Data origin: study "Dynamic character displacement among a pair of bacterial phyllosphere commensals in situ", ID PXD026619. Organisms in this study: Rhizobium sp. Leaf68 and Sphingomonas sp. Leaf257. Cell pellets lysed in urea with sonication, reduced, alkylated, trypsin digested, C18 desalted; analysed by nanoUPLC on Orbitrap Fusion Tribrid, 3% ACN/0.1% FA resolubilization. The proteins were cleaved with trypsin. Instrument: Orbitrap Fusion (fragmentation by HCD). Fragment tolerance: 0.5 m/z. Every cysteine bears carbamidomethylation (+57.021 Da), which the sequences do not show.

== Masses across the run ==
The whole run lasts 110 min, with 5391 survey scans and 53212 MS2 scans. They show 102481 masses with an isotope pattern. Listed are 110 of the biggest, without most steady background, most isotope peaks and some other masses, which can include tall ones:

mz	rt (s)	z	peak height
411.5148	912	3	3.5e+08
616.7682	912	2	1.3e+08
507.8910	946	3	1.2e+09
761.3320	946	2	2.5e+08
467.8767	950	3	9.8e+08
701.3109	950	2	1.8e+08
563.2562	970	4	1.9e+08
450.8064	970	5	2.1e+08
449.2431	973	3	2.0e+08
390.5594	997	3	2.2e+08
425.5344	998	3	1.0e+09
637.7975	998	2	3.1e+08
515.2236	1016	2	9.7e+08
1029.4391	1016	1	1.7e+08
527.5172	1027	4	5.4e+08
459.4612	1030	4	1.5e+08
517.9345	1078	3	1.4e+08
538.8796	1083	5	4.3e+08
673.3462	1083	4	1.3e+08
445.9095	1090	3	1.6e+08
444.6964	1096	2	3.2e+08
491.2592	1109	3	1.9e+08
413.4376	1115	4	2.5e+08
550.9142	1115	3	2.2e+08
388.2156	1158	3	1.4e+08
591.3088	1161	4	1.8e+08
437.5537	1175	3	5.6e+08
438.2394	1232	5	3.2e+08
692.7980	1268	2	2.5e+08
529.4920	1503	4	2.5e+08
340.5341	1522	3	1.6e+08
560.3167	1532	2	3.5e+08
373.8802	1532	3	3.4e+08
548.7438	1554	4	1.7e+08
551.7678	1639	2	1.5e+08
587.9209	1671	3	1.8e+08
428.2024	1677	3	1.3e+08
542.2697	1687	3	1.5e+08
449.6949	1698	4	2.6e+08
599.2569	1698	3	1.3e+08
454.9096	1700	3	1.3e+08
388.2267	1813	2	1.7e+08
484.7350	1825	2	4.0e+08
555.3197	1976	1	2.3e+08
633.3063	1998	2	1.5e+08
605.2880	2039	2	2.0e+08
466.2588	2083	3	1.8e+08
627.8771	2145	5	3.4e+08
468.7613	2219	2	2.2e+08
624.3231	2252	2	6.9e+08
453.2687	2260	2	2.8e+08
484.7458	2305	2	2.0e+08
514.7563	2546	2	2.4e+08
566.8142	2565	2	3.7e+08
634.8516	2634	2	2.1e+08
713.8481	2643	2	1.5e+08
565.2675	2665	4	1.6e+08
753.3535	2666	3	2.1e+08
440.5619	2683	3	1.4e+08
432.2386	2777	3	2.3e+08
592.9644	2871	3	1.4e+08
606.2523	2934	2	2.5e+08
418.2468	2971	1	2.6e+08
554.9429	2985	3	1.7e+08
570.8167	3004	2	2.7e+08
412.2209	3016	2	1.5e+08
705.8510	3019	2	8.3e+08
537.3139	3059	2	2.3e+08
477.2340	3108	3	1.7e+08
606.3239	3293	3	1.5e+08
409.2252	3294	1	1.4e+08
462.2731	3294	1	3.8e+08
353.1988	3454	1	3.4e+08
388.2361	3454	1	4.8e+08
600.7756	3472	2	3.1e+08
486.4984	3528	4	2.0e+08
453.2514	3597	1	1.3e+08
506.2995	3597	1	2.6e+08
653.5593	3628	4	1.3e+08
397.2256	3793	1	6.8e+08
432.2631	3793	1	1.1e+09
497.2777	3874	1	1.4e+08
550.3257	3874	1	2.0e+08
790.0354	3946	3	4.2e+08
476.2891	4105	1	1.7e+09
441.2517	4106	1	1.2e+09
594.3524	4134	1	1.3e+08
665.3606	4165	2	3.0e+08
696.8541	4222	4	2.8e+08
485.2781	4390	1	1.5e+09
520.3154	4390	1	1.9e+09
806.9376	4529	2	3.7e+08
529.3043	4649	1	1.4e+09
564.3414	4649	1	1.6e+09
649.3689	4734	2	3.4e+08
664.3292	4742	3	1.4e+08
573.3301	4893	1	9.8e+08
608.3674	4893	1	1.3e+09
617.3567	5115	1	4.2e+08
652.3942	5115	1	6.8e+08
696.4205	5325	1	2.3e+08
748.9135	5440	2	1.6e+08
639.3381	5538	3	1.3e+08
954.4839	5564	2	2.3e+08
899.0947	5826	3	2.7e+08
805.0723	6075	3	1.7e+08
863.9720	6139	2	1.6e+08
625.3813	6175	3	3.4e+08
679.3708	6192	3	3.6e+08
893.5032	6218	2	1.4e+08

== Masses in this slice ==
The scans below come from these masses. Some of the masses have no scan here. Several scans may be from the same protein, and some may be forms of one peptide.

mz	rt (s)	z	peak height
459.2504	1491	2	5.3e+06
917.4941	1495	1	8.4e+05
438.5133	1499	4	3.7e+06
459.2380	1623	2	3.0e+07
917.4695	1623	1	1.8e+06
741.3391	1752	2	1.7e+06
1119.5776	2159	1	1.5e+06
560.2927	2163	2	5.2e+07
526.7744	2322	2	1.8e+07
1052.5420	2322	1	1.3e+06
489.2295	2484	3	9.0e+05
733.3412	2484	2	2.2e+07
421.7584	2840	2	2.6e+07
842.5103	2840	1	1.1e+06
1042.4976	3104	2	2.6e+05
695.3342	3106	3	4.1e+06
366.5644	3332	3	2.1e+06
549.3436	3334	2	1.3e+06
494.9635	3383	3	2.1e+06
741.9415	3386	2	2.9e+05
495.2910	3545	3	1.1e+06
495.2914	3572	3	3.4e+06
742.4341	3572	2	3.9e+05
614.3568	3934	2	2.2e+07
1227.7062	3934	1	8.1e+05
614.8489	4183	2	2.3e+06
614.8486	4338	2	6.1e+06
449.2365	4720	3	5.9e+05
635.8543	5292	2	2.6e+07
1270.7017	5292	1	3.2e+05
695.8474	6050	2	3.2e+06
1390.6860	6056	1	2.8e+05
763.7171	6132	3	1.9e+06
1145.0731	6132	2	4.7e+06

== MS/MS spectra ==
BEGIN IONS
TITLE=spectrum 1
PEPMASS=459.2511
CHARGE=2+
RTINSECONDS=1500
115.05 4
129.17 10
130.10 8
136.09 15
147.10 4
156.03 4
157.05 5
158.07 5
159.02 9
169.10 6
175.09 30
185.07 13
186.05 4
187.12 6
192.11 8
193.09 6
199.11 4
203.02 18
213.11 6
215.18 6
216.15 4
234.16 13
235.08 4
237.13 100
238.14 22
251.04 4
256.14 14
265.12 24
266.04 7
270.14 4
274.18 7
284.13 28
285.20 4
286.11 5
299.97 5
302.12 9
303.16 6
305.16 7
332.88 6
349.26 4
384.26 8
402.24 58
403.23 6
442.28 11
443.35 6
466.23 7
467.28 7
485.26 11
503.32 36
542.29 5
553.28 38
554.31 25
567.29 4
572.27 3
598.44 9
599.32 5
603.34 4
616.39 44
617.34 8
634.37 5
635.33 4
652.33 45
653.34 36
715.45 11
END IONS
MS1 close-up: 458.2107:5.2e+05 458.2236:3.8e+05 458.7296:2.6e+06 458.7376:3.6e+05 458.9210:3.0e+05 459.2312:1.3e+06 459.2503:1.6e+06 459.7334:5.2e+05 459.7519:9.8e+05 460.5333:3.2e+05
Peptide matches:
- DSVLTPASK (near certain)
From: Small ribosomal subunit protein uS8 (rpsH, A0ABU5LV86, Sphingomonas sanguinis)
Peak identities: 129.17 y1-18 | 147.10 y1 | 175.09 a2 | 185.07 b2-18 | 203.02 b2 | 234.16 y2 | 274.18 a3 | 284.13 b3-18 | 302.12 b3 | 305.16 y3 | 384.26 y4-18 | 402.24 y4 | 403.23 y4+i | 485.26 y5-18 | 503.32 y5 | 598.44 y6-18 | 616.39 y6 | 617.34 y6+i | 715.45 y7

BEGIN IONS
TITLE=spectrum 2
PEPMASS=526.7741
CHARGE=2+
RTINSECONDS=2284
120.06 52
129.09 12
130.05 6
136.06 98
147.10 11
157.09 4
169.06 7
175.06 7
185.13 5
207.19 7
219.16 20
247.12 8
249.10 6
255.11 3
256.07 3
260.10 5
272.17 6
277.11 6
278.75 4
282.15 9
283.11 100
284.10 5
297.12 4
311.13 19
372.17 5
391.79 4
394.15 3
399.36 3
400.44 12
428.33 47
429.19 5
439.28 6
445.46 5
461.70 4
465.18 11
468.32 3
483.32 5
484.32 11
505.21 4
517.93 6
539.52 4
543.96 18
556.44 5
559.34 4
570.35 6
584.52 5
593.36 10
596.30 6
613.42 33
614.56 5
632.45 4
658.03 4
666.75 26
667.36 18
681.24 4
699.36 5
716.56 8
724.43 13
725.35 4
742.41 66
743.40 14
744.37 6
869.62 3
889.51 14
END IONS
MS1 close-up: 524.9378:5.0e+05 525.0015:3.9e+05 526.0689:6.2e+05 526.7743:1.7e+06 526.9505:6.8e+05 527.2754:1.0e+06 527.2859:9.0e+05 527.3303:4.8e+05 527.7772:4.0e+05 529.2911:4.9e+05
Peptide matches:
- YFEGQPAIK (near certain)
From: Small ribosomal subunit protein uS8 (rpsH, A0ABU5LV86, Sphingomonas sanguinis)
Peak identities: 120.06 imm. F | 129.09 y1-18 | 147.10 y1 | 278.75 y5^2 | 283.11 a2 | 311.13 b2 | 428.33 y4 | 429.19 y4+i | 556.44 y5 | 613.42 y6 | 614.56 y6+i | 724.43 y7-18 | 742.41 y7 | 743.40 y7+i | 889.51 y8

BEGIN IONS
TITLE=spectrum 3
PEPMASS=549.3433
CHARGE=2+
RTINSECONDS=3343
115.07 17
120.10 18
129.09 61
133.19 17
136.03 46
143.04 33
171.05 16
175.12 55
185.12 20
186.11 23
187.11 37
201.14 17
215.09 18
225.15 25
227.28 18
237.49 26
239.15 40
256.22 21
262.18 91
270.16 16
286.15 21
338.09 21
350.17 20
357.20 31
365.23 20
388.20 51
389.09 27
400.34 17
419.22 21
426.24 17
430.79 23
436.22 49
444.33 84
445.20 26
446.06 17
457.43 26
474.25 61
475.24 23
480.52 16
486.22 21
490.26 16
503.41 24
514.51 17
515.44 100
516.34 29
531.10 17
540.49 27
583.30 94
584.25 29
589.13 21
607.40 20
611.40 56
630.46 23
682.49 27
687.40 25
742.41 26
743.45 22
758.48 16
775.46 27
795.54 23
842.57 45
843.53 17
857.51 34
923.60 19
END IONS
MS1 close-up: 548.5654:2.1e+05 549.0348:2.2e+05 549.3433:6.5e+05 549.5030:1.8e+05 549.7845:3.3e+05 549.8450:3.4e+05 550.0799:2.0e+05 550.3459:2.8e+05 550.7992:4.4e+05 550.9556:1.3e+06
Peptide matches:
- VRVLDVLQR (near certain)
From: Small ribosomal subunit protein uS8 (rpsH, A0ABU5LV86, Sphingomonas sanguinis)
Peak identities: 175.12 y1 | 239.15 b2-17 | 256.22 b2 | 286.15 y2-17 | 515.44 y4 | 516.34 y4+i | 540.49 precursor-18^2 | 583.30 b5 | 584.25 b5+i | 630.46 y5 | 682.49 b6 | 743.45 y6 | 795.54 b7 | 842.57 y7 | 843.53 y7+i | 923.60 b8

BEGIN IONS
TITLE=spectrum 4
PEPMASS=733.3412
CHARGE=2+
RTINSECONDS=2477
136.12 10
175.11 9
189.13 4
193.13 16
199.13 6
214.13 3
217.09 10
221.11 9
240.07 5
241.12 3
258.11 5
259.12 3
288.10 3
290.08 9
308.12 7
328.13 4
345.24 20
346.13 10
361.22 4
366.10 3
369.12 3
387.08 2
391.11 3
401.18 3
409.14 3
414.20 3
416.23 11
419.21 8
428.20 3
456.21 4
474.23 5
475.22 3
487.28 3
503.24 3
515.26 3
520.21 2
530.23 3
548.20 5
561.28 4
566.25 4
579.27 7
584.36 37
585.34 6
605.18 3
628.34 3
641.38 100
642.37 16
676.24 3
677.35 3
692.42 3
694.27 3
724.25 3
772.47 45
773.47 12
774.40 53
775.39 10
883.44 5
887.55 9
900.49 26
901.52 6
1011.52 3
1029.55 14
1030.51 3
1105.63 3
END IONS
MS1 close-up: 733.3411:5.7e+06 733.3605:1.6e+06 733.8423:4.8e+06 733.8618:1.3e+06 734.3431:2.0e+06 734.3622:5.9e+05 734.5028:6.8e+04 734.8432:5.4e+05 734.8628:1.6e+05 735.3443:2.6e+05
Peptide matches:
- GYSEEQMGPAAGIR (near certain)
From: Small ribosomal subunit protein uS8 (rpsH, A0ABU5LV86, Sphingomonas sanguinis)
Peak identities: 136.12 imm. Y | 175.11 y1 | 193.13 a2 | 221.11 b2 | 288.10 y2 | 290.08 b3-18 | 308.12 b3 | 328.13 y3-17 | 345.24 y3 | 409.14 a4 | 416.23 y4 | 419.21 b4-18 | 487.28 y5 | 515.26 y10^2 | 548.20 b5-18 | 566.25 b5 | 584.36 y6 | 585.34 y6+i | 641.38 y7 | 642.37 y7+i | 676.24 b6-18 | 677.35 b6-17 | 694.27 b6 | 772.47 y8 | 773.47 y8+i | 883.44 y9-17 | 900.49 y9 | 901.52 y9+i | 1011.52 y10-18 | 1029.55 y10 | 1030.51 y10+i

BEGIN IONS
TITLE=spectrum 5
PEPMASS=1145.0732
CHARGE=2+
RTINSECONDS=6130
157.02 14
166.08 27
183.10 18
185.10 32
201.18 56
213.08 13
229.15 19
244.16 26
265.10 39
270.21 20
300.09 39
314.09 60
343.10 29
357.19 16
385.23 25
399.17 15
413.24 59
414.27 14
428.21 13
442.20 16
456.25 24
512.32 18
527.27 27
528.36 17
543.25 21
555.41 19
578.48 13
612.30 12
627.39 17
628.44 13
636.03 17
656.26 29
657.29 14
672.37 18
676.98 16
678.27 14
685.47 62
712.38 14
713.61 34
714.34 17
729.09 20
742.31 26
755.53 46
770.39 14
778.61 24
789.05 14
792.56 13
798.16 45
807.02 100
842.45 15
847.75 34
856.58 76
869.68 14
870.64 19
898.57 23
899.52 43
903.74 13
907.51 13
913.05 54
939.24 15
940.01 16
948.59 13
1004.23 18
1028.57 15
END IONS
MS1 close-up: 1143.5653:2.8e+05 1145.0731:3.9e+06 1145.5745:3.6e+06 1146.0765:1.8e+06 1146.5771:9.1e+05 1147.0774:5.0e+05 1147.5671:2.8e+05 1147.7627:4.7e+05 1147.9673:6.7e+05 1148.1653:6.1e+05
Peptide matches:
- GVLSDAEAREQNVGGEVLAEVF (near certain)
From: Small ribosomal subunit protein uS8 (rpsH, A0ABU5LV86, Sphingomonas sanguinis)
Peak identities: 157.02 b2 | 166.08 y1 | 265.10 y2 | 270.21 b3 | 357.19 b4 | 543.25 b6 | 578.48 y5 | 672.37 b7 | 685.47 b13^2 | 807.02 b16^2 | 856.58 b17^2 | 899.52 b9 | 913.05 b18^2 | 1028.57 b10

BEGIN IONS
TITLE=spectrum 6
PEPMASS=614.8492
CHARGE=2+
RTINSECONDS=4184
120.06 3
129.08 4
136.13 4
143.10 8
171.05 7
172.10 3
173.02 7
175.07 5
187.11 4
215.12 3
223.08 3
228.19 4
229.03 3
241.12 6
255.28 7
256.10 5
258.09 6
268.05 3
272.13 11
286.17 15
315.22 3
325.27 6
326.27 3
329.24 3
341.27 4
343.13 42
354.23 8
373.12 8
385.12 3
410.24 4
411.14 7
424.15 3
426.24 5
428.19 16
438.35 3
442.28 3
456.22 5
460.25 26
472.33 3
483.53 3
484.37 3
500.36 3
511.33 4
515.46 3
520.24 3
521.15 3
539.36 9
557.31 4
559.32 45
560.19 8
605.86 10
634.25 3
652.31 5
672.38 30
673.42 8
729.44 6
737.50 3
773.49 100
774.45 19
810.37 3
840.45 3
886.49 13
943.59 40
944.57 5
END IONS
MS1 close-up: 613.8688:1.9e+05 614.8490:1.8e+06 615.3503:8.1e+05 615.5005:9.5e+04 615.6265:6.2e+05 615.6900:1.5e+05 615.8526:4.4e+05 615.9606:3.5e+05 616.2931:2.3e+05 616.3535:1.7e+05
Peptide matches:
- N(+0.98)GLGITIVSTPR (near certain)
From: Small ribosomal subunit protein uS8 (rpsH, A0ABU5LV86, Sphingomonas sanguinis)
Peak identities: 173.02 b2 | 175.07 y1 | 258.09 a3 | 268.05 b3-18 | 272.13 y2 | 286.17 b3 | 315.22 a4 | 343.13 b4 | 373.12 y3 | 428.19 a5 | 442.28 y4-18 | 456.22 b5 | 460.25 y4 | 539.36 b6-18 | 557.31 b6 | 559.32 y5 | 560.19 y5+i | 605.86 precursor-18^2 | 652.31 b7-18 | 672.38 y6 | 673.42 y6+i | 773.49 y7 | 774.45 y7+i | 886.49 y8 | 943.59 y9 | 944.57 y9+i

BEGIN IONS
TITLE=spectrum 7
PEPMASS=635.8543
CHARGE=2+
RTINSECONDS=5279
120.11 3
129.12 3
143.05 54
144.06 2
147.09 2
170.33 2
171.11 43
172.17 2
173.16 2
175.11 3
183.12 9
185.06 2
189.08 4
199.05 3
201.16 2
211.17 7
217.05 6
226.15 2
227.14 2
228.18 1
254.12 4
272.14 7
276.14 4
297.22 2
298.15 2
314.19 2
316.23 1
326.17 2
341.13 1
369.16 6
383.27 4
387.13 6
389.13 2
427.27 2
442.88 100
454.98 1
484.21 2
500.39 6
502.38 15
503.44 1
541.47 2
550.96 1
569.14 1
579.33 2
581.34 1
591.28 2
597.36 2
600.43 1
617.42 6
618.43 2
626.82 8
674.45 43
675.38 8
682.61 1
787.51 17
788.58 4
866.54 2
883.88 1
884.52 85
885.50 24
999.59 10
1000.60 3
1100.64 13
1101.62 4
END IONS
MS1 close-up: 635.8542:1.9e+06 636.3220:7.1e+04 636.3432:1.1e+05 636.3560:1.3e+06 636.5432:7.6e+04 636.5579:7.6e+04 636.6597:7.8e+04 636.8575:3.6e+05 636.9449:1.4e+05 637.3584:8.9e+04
Peptide matches:
- AVTDPLGDLLTR (near certain)
From: Small ribosomal subunit protein uS8 (rpsH, A0ABU5LV86, Sphingomonas sanguinis)
Peak identities: 143.05 a2 | 171.11 b2 | 175.11 y1 | 254.12 b3-18 | 272.14 b3 | 276.14 y2 | 369.16 b4-18 | 387.13 b4 | 442.88 y8^2 | 484.21 b5 | 500.39 y9^2 | 502.38 y4 | 503.44 y4+i | 597.36 b6 | 617.42 y5 | 618.43 y5+i | 626.82 precursor-18^2 | 674.45 y6 | 675.38 y6+i | 787.51 y7 | 788.58 y7+i | 884.52 y8 | 885.50 y8+i | 999.59 y9 | 1000.60 y9+i | 1100.64 y10 | 1101.62 y10+i

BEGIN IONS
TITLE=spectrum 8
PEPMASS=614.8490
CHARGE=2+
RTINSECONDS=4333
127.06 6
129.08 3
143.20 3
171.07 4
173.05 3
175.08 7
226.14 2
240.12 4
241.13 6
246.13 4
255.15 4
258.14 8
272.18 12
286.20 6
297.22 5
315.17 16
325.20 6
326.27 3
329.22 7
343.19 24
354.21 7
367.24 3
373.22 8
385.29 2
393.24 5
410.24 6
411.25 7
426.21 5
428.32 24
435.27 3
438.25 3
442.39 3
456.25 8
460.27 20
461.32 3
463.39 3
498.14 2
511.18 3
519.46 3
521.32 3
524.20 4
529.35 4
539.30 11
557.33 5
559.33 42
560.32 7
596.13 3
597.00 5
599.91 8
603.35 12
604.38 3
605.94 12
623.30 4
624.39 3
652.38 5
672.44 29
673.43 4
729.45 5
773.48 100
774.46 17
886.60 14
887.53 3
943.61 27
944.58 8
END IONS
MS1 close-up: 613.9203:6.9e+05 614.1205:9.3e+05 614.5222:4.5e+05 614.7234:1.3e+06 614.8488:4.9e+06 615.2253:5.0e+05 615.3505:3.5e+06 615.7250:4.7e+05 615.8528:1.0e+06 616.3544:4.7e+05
The same precursor as scan 6, but 2 min later. Shared peaks include scan 6's y2, y3, y4, y5, y6, y7, y8 and y9.
Peptide matches:
- N(+0.98)GLGITIVSTPR (near certain)
From: Small ribosomal subunit protein uS8 (rpsH, A0ABU5LV86, Sphingomonas sanguinis)
Peak identities: 173.05 b2 | 175.08 y1 | 255.15 y2-17 | 258.14 a3 | 272.18 y2 | 286.20 b3 | 315.17 a4 | 325.20 b4-18 | 343.19 b4 | 373.22 y3 | 428.32 a5 | 438.25 b5-18 | 456.25 b5 | 460.27 y4 | 461.32 y4+i | 539.30 b6-18 | 557.33 b6 | 559.33 y5 | 560.32 y5+i | 605.94 precursor-18^2 | 652.38 b7-18 | 672.44 y6 | 673.43 y6+i | 773.48 y7 | 774.46 y7+i | 886.60 y8 | 887.53 y8+i | 943.61 y9 | 944.58 y9+i

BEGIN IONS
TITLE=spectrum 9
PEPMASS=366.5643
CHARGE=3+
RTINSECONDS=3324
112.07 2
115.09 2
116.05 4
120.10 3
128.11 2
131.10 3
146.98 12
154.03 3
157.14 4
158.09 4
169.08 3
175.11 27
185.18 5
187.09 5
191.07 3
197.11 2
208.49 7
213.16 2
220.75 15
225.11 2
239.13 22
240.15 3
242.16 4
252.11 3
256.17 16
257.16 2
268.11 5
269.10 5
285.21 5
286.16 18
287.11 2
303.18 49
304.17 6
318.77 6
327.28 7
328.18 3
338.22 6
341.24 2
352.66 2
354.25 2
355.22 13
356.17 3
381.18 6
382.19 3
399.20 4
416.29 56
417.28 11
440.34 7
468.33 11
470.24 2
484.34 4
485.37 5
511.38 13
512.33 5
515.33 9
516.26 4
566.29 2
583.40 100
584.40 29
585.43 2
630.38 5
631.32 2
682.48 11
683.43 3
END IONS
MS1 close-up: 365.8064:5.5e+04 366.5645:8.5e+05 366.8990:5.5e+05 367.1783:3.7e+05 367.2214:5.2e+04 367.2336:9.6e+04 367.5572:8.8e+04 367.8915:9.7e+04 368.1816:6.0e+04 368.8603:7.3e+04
The same neutral mass as scan 3, at another charge and at about the same time. Shared peaks include scan 3's b2, b5, b6, y1, y4 and y5.
Peptide matches:
- VRVLDVLQR (near certain)
From: Small ribosomal subunit protein uS8 (rpsH, A0ABU5LV86, Sphingomonas sanguinis)
Peak identities: 157.14 y1-18 | 175.11 y1 | 239.13 b2-17 | 256.17 b2 | 285.21 y2-18 | 286.16 y2-17 | 303.18 y2 | 327.28 a3 | 338.22 b3-17 | 355.22 b3 | 356.17 b3+i | 416.29 y3 | 417.28 y3+i | 468.33 b4 | 515.33 y4 | 516.26 y4+i | 583.40 b5 | 584.40 b5+i | 630.38 y5 | 631.32 y5+i | 682.48 b6 | 683.43 b6+i

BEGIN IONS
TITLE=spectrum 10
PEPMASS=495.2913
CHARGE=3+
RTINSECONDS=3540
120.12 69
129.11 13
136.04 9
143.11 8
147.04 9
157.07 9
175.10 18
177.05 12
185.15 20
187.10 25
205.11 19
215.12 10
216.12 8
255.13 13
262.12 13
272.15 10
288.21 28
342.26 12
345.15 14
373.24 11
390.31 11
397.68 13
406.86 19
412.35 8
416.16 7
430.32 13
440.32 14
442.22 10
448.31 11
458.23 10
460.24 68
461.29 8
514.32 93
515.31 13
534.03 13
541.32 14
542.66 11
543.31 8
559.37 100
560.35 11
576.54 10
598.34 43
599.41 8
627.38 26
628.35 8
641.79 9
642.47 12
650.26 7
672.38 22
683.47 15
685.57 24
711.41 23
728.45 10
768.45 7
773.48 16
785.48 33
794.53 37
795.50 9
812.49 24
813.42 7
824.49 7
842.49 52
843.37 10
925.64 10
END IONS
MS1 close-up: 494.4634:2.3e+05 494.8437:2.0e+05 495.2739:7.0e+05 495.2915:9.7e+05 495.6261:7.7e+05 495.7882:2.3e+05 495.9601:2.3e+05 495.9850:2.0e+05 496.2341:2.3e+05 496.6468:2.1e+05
Compared with scan 6, the neutral mass is about 255.17 Da heavier. Shared peaks include scan 6's y1, y2, y3, y4, y5, y6 and y7. Moved by the same mass: that scan's b3 to 541.32 (b5 here), b4 to 598.34 (b6 here), b5 to 711.41 (b7 here), b6 to 812.49 (b8 here).
Peptide matches:
- VRN(+0.98)GLGITIVSTPR (very likely)
From: Small ribosomal subunit protein uS8 (rpsH, A0ABU5LV86, Sphingomonas sanguinis)
Peak identities: 157.07 y1-18 | 175.10 y1 | 187.10 y3^2 | 255.13 y2-17 | 272.15 y2 | 373.24 y3 | 406.86 b8^2 | 442.22 y4-18 | 460.24 y4 | 461.29 y4+i | 541.32 b5 | 559.37 y5 | 560.35 y5+i | 598.34 b6 | 599.41 b6+i | 672.38 y6 | 711.41 b7 | 773.48 y7 | 812.49 b8 | 813.42 b8+i | 925.64 b9

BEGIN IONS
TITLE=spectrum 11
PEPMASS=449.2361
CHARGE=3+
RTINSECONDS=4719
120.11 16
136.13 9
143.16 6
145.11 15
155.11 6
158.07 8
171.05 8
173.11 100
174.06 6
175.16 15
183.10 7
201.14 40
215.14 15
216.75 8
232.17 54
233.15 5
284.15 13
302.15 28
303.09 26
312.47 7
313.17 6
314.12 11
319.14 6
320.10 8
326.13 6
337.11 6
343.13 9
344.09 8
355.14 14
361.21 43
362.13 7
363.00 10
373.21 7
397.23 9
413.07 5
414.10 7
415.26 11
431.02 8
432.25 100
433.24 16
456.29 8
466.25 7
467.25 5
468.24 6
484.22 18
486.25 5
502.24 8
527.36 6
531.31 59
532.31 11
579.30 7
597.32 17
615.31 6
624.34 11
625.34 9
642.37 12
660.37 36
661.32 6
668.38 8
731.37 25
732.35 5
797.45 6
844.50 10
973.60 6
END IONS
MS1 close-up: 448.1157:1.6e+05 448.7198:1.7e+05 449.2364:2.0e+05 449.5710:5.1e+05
Peptide matches: no peptide assigned

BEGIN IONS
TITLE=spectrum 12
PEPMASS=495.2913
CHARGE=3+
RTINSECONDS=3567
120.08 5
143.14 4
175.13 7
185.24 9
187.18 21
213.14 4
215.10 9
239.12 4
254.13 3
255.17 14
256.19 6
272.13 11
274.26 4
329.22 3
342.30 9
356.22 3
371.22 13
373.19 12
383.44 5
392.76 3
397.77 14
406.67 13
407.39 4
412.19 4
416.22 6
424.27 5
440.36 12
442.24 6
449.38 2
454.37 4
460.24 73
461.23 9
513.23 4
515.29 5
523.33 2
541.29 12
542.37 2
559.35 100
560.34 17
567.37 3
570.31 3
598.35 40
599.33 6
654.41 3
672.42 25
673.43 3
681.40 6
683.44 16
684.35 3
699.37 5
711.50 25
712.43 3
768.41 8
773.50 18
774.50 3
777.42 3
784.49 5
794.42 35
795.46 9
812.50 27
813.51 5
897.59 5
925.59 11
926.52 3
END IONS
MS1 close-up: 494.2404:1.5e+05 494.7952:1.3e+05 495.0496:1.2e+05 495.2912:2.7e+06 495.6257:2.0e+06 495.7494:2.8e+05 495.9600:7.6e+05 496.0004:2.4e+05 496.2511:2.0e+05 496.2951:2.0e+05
The same precursor as scan 10 and at about the same time. Shared peaks include that scan's y1, y2, y3, y3^2, y4, y5, y6 and y7.
Peptide matches:
- VRN(+0.98)GLGITIVSTPR (near certain)
From: Small ribosomal subunit protein uS8 (rpsH, A0ABU5LV86, Sphingomonas sanguinis)
Peak identities: 175.13 y1 | 187.18 y3^2 | 215.10 b4^2 | 239.12 b2-17 | 254.13 y2-18 | 255.17 y2-17 | 272.13 y2 | 371.22 b3 | 373.19 y3 | 397.77 b8-18^2 | 406.67 b8^2 | 442.24 y4-18 | 460.24 y4 | 461.23 y4+i | 523.33 b5-18 | 541.29 b5 | 559.35 y5 | 560.34 y5+i | 570.31 a6 | 598.35 b6 | 599.33 b6+i | 654.41 y6-18 | 672.42 y6 | 673.43 y6+i | 711.50 b7 | 712.43 b7+i | 773.50 y7 | 774.50 y7+i | 794.42 b8-18 | 795.46 b8-18+i | 812.50 b8 | 813.51 b8+i | 925.59 b9

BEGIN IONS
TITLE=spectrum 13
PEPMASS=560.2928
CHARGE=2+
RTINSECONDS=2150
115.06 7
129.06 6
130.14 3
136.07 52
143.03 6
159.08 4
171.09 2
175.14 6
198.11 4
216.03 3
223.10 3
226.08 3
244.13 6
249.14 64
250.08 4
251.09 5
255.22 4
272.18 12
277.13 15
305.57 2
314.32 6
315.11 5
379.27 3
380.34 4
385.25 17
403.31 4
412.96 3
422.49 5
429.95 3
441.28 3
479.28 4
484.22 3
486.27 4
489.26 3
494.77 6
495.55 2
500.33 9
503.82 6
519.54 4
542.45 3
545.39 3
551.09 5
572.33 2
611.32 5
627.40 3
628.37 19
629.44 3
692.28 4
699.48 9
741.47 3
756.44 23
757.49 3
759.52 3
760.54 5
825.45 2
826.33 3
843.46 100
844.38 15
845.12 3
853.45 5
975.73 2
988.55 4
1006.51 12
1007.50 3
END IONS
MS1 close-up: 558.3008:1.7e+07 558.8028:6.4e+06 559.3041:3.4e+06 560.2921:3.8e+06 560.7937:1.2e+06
Peptide matches:
- IYSGAQDLPR (near certain)
From: Small ribosomal subunit protein uS8 (rpsH, A0ABU5LV86, Sphingomonas sanguinis)
Peak identities: 136.07 imm. Y | 175.14 y1 | 249.14 a2 | 255.22 y2-17 | 272.18 y2 | 277.13 b2 | 385.25 y3 | 403.31 b4-18 | 500.33 y4 | 503.82 y9^2 | 611.32 y5-17 | 628.37 y5 | 629.44 y5+i | 699.48 y6 | 756.44 y7 | 757.49 y7+i | 825.45 y8-18 | 843.46 y8 | 844.38 y8+i | 988.55 y9-18 | 1006.51 y9 | 1007.50 y9+i

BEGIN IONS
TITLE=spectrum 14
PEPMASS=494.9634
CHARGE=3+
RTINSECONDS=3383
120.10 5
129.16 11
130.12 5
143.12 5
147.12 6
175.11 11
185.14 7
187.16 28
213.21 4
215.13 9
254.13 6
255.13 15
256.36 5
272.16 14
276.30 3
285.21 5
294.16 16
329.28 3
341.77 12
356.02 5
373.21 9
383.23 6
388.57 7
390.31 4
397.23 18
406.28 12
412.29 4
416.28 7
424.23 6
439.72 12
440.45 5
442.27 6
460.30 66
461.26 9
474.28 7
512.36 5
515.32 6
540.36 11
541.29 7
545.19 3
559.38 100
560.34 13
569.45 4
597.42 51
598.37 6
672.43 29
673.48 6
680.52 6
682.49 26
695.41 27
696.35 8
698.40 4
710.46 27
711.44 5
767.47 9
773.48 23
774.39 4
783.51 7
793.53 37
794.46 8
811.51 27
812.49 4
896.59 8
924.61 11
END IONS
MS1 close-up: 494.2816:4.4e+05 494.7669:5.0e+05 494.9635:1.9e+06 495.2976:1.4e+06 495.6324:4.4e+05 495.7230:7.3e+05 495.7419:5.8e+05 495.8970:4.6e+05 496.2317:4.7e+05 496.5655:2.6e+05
Compared with scan 10, this peptide measures about 0.98 Da lighter. Recurring here: scan 10's y1, y2, y3, y3^2, y4, y5, y6 and y7.
Peptide matches:
- VRNGLGITIVSTPR (near certain)
From: Small ribosomal subunit protein uS8 (rpsH, A0ABU5LV86, Sphingomonas sanguinis)
Peak identities: 175.11 y1 | 187.16 y3^2 | 255.13 y2-17 | 272.16 y2 | 373.21 y3 | 397.23 b8-18^2 | 406.28 b8^2 | 442.27 y4-18 | 460.30 y4 | 461.26 y4+i | 540.36 b5 | 559.38 y5 | 560.34 y5+i | 597.42 b6 | 598.37 b6+i | 672.43 y6 | 673.48 y6+i | 710.46 b7 | 711.44 b7+i | 773.48 y7 | 774.39 y7+i | 793.53 b8-18 | 811.51 b8 | 812.49 b8+i | 924.61 b9

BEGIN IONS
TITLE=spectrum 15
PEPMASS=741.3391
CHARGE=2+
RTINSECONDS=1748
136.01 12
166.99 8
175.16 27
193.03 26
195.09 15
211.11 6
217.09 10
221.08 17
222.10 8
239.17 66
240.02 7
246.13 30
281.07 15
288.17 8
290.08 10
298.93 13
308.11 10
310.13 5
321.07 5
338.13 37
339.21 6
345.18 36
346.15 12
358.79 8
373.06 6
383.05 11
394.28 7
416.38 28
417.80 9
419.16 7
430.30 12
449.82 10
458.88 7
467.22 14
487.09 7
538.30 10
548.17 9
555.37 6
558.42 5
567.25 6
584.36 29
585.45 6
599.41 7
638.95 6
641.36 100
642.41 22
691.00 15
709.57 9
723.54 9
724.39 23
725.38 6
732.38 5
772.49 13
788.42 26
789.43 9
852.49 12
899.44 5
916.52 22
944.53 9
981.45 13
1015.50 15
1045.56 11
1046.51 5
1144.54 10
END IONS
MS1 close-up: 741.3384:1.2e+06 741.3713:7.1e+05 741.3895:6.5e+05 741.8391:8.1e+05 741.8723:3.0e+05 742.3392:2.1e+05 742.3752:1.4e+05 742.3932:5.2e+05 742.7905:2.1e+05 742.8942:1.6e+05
Compared with scan 4, the neutral mass is about 16.00 Da heavier. Recurring here: that scan's b2, b3, y1, y2, y3, y4, y6 and y7. Moved by the same mass: that scan's y8 to 788.42, y9 to 916.52, y10 to 1045.56.
Peptide matches:
- GYSEEQM(+15.99)GPAAGIR (near certain)
From: Small ribosomal subunit protein uS8 (rpsH, A0ABU5LV86, Sphingomonas sanguinis)
Peak identities: 136.01 imm. Y | 175.16 y1 | 193.03 a2 | 221.08 b2 | 288.17 y2 | 290.08 b3-18 | 308.11 b3 | 345.18 y3 | 416.38 y4 | 419.16 b4-18 | 458.88 y9^2 | 538.30 a5 | 548.17 b5-18 | 567.25 y6-17 | 584.36 y6 | 585.45 y6+i | 641.36 y7 | 642.41 y7+i | 732.38 precursor-18^2 | 788.42 y8 | 789.43 y8+i | 899.44 y9-17 | 916.52 y9 | 1045.56 y10 | 1046.51 y10+i

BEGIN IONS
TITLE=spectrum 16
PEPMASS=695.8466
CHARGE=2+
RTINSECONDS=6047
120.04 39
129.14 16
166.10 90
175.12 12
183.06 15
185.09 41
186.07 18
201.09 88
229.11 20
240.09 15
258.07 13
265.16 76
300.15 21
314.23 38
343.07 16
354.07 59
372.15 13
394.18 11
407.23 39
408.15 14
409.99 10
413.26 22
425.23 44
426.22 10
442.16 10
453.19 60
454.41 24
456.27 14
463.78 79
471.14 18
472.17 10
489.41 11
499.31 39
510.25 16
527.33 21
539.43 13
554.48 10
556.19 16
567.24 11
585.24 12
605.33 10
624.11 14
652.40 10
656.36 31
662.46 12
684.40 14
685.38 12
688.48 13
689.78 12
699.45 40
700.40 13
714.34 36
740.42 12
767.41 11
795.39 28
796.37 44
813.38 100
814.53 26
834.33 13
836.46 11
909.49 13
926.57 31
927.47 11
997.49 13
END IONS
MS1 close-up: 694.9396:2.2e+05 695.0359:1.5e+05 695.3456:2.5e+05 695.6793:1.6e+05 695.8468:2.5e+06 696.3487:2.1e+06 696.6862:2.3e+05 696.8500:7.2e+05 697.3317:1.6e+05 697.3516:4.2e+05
Peptide matches:
- EQNVGGEVLAEVF (near certain)
From: Small ribosomal subunit protein uS8 (rpsH, A0ABU5LV86, Sphingomonas sanguinis)
Peak identities: 120.04 imm. F | 166.10 y1 | 240.09 b2-18 | 258.07 b2 | 265.16 y2 | 354.07 b3-18 | 372.15 b3 | 394.18 y3 | 453.19 b4-18 | 471.14 b4 | 510.25 b5-18 | 567.24 b6-18 | 585.24 b6 | 714.34 b7 | 795.39 b8-18 | 796.37 b8-17 | 813.38 b8 | 814.53 b8+i | 909.49 b9-17 | 926.57 b9 | 927.47 b9+i | 997.49 b10

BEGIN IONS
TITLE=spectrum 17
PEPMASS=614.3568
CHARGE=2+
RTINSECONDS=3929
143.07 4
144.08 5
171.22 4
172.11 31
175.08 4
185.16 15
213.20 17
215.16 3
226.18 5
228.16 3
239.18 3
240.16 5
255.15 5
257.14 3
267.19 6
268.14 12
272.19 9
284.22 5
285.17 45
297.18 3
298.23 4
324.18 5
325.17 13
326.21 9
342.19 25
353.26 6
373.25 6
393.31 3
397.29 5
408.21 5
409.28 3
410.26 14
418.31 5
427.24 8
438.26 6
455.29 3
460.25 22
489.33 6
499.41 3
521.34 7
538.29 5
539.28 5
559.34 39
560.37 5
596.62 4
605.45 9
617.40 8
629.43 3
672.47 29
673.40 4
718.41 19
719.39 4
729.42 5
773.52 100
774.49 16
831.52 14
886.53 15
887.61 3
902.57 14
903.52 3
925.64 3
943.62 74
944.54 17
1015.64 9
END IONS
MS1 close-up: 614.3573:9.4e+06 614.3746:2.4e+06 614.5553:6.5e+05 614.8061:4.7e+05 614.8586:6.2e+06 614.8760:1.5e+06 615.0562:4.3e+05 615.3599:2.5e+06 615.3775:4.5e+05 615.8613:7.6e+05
Relative to scan 8, the neutral mass is about 0.98 Da lighter. The peaks in common include scan 8's y2, y3, y4, y5, y6, y7, y8 and y9.
Peptide matches:
- NGLGITIVSTPR (near certain)
From: Small ribosomal subunit protein uS8 (rpsH, A0ABU5LV86, Sphingomonas sanguinis)
Peak identities: 144.08 a2 | 172.11 b2 | 175.08 y1 | 255.15 y2-17 | 257.14 a3 | 267.19 b3-18 | 268.14 b3-17 | 272.19 y2 | 285.17 b3 | 324.18 b4-18 | 325.17 b4-17 | 342.19 b4 | 373.25 y3 | 427.24 a5 | 438.26 b5-17 | 455.29 b5 | 460.25 y4 | 538.29 b6-18 | 539.28 b6-17 | 559.34 y5 | 560.37 y5+i | 605.45 precursor-18^2 | 672.47 y6 | 673.40 y6+i | 773.52 y7 | 774.49 y7+i | 886.53 y8 | 887.61 y8+i | 925.64 y9-18 | 943.62 y9 | 944.54 y9+i

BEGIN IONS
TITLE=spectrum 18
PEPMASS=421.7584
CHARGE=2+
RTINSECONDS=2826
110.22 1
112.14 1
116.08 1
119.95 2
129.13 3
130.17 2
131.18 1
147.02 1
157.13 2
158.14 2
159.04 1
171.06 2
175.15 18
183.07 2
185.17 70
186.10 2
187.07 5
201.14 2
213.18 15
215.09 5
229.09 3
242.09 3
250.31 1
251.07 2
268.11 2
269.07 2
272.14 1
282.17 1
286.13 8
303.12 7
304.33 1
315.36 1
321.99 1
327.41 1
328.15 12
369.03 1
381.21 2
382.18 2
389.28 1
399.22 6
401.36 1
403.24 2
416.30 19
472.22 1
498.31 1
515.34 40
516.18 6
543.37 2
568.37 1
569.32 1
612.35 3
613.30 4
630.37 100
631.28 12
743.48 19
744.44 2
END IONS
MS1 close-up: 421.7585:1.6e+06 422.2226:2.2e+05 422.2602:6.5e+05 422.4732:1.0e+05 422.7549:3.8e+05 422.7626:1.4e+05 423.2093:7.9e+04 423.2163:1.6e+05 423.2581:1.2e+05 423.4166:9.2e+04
Relative to scan 9, the neutral mass is about 255.17 Da lighter. Shared peaks include that scan's y1, y2, y3, y4 and y5. Shifted by that mass: scan 9's b4 to 213.18 (b2 here), b5 to 328.15 (b3 here).
Peptide matches:
- VLDVLQR (near certain)
From: Small ribosomal subunit protein uS8 (rpsH, A0ABU5LV86, Sphingomonas sanguinis)
Peak identities: 158.14 y1-17 | 175.15 y1 | 185.17 a2 | 213.18 b2 | 286.13 y2-17 | 303.12 y2 | 328.15 b3 | 416.30 y3 | 515.34 y4 | 516.18 y4+i | 612.35 y5-18 | 613.30 y5-17 | 630.37 y5 | 631.28 y5+i | 743.48 y6 | 744.44 y6+i

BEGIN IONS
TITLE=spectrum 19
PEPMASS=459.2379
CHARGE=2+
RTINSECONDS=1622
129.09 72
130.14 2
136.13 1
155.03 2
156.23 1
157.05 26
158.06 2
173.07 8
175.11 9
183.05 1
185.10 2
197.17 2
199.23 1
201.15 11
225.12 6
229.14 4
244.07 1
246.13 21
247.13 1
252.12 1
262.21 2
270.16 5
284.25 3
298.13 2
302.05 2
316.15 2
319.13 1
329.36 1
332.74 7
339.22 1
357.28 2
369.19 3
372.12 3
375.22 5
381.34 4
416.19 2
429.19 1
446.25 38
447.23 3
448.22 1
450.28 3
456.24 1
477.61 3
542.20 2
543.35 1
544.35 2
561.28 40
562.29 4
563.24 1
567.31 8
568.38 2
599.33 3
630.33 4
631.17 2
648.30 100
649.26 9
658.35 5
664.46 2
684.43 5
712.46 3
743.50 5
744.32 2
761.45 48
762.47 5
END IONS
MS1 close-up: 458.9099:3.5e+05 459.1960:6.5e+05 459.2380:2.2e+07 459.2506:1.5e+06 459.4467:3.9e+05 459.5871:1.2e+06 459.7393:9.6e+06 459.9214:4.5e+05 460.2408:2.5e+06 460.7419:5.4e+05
Peptide matches:
- GVLSDAEAR (near certain)
From: Small ribosomal subunit protein uS8 (rpsH, A0ABU5LV86, Sphingomonas sanguinis)
Peak identities: 129.09 a2 | 157.05 b2 | 175.11 y1 | 229.14 y2-17 | 246.13 y2 | 270.16 b3 | 375.22 y3 | 381.34 y7^2 | 446.25 y4 | 447.23 y4+i | 450.28 precursor-18^2 | 561.28 y5 | 562.29 y5+i | 630.33 y6-18 | 648.30 y6 | 649.26 y6+i | 761.45 y7 | 762.47 y7+i

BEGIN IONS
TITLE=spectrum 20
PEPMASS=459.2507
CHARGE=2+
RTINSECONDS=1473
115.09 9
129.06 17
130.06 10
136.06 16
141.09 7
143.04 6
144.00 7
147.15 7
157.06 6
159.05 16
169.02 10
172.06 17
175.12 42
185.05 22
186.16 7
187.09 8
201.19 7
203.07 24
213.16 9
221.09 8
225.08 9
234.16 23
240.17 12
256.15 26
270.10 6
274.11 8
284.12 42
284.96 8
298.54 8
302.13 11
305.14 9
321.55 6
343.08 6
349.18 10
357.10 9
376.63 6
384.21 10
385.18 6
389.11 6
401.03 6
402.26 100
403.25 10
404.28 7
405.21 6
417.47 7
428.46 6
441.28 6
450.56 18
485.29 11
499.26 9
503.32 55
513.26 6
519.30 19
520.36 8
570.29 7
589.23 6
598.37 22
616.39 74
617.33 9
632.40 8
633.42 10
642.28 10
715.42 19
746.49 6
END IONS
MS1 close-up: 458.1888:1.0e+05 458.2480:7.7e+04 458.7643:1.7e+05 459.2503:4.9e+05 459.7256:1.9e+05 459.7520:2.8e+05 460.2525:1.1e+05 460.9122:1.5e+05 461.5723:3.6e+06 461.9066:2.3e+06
Same precursor as scan 1 and at about the same time. Shared peaks include scan 1's b3, y1, y2, y3, y4, y5, y6 and y7.
Peptide matches:
- DSVLTPASK (near certain)
From: Small ribosomal subunit protein uS8 (rpsH, A0ABU5LV86, Sphingomonas sanguinis)
Peak identities: 129.06 y1-18 | 147.15 y1 | 175.12 a2 | 185.05 b2-18 | 203.07 b2 | 234.16 y2 | 274.11 a3 | 284.12 b3-18 | 302.13 b3 | 305.14 y3 | 384.21 y4-18 | 402.26 y4 | 403.25 y4+i | 450.56 precursor-18^2 | 485.29 y5-18 | 503.32 y5 | 598.37 y6-18 | 616.39 y6 | 617.33 y6+i | 715.42 y7

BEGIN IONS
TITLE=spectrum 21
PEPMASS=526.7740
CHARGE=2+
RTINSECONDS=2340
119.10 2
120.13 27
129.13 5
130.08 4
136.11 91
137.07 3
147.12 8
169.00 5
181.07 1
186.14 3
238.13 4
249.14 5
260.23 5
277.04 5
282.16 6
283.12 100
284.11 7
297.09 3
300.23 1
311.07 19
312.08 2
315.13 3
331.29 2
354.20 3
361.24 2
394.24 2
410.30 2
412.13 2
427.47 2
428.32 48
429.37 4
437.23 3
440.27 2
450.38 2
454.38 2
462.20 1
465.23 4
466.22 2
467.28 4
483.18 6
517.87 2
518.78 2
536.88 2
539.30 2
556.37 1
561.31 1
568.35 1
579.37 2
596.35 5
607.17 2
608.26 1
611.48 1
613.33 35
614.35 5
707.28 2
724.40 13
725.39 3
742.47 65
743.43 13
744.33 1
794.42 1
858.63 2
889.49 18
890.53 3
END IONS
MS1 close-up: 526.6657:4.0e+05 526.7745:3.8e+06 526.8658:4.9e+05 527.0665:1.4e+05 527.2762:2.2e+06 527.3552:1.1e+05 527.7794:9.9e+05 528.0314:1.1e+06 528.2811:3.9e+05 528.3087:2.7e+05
The same precursor as scan 2. Recurring here: scan 2's b2, y1, y4, y6, y7 and y8.
Peptide matches:
- YFEGQPAIK (near certain)
From: Small ribosomal subunit protein uS8 (rpsH, A0ABU5LV86, Sphingomonas sanguinis)
Peak identities: 120.13 imm. F | 129.13 y1-18 | 147.12 y1 | 260.23 y2 | 283.12 a2 | 311.07 b2 | 331.29 y3 | 410.30 y4-18 | 428.32 y4 | 429.37 y4+i | 440.27 b3 | 517.87 precursor-18^2 | 596.35 y6-17 | 613.33 y6 | 614.35 y6+i | 724.40 y7-18 | 742.47 y7 | 743.43 y7+i | 889.49 y8 | 890.53 y8+i

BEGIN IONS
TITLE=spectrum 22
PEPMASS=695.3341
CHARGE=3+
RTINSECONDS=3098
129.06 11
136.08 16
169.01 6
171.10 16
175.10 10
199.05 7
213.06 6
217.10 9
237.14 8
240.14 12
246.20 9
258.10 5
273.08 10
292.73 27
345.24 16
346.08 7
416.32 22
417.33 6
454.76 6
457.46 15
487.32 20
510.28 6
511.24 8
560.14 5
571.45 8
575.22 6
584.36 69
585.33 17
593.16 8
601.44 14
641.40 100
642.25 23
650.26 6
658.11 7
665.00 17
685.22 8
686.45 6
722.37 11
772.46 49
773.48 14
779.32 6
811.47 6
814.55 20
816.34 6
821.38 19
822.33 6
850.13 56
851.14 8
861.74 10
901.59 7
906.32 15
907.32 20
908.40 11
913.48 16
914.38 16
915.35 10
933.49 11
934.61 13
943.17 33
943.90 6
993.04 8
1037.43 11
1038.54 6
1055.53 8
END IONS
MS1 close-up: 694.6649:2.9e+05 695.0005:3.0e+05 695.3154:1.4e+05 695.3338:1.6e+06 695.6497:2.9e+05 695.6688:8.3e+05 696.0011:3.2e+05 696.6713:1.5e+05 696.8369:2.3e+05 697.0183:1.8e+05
Against scan 4, this peptide measures about 618.31 Da heavier. The peaks in common include scan 4's y1, y3, y4, y5, y6, y7 and y8.
Peptide matches:
- EGYIRGYSEEQMGPAAGIR (near certain)
From: Small ribosomal subunit protein uS8 (rpsH, A0ABU5LV86, Sphingomonas sanguinis)
Peak identities: 136.08 imm. Y | 169.01 b2-18 | 175.10 y1 | 292.73 y6^2 | 345.24 y3 | 416.32 y4 | 417.33 y4+i | 487.32 y5 | 584.36 y6 | 585.33 y6+i | 641.40 y7 | 642.25 y7+i | 722.37 b12^2 | 772.46 y8 | 773.48 y8+i | 821.38 b7-18 | 1055.53 b9

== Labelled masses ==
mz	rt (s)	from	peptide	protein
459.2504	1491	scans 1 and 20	DSVLTPASK	rpsH
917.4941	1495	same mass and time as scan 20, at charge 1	DSVLTPASK	rpsH
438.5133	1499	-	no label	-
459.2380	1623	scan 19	GVLSDAEAR	rpsH
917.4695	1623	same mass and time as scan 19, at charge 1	GVLSDAEAR	rpsH
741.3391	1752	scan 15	GYSEEQM(+15.99)GPAAGIR	rpsH
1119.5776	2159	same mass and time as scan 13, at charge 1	IYSGAQDLPR	rpsH
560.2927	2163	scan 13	IYSGAQDLPR	rpsH
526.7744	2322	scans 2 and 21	YFEGQPAIK	rpsH
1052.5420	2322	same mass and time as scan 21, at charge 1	YFEGQPAIK	rpsH
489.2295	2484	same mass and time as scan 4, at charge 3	GYSEEQMGPAAGIR	rpsH
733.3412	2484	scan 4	GYSEEQMGPAAGIR	rpsH
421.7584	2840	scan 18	VLDVLQR	rpsH
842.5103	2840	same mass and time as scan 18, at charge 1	VLDVLQR	rpsH
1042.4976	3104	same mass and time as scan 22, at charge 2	EGYIRGYSEEQMGPAAGIR	rpsH
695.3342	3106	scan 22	EGYIRGYSEEQMGPAAGIR	rpsH
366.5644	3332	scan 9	VRVLDVLQR	rpsH
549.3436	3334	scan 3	VRVLDVLQR	rpsH
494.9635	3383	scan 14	VRNGLGITIVSTPR	rpsH
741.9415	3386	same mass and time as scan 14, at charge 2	VRNGLGITIVSTPR	rpsH
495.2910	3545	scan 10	VRN(+0.98)GLGITIVSTPR	rpsH
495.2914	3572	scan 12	VRN(+0.98)GLGITIVSTPR	rpsH
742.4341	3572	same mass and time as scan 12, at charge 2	VRN(+0.98)GLGITIVSTPR	rpsH
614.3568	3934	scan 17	NGLGITIVSTPR	rpsH
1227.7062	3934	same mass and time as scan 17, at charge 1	NGLGITIVSTPR	rpsH
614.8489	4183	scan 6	N(+0.98)GLGITIVSTPR	rpsH
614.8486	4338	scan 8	N(+0.98)GLGITIVSTPR	rpsH
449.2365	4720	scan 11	no label	-
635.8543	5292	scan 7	AVTDPLGDLLTR	rpsH
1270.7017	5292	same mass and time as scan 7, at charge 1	AVTDPLGDLLTR	rpsH
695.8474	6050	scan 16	EQNVGGEVLAEVF	rpsH
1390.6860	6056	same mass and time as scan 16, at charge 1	EQNVGGEVLAEVF	rpsH
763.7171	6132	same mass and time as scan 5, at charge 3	GVLSDAEAREQNVGGEVLAEVF	rpsH
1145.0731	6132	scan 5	GVLSDAEAREQNVGGEVLAEVF	rpsH

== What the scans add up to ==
- Scans 1, 2, 3, 4, 5, 6, 7, 8, 9, 10, 12, 13, 14, 15, 16, 17, 18, 19, 20, 21 and 22: 13 peptides of Small ribosomal subunit protein uS8 (rpsH, A0ABU5LV86, Sphingomonas sanguinis). These scans cover residues 2-13, 23-31, 34-61, 66-74 and 86-131 of its 131 residues.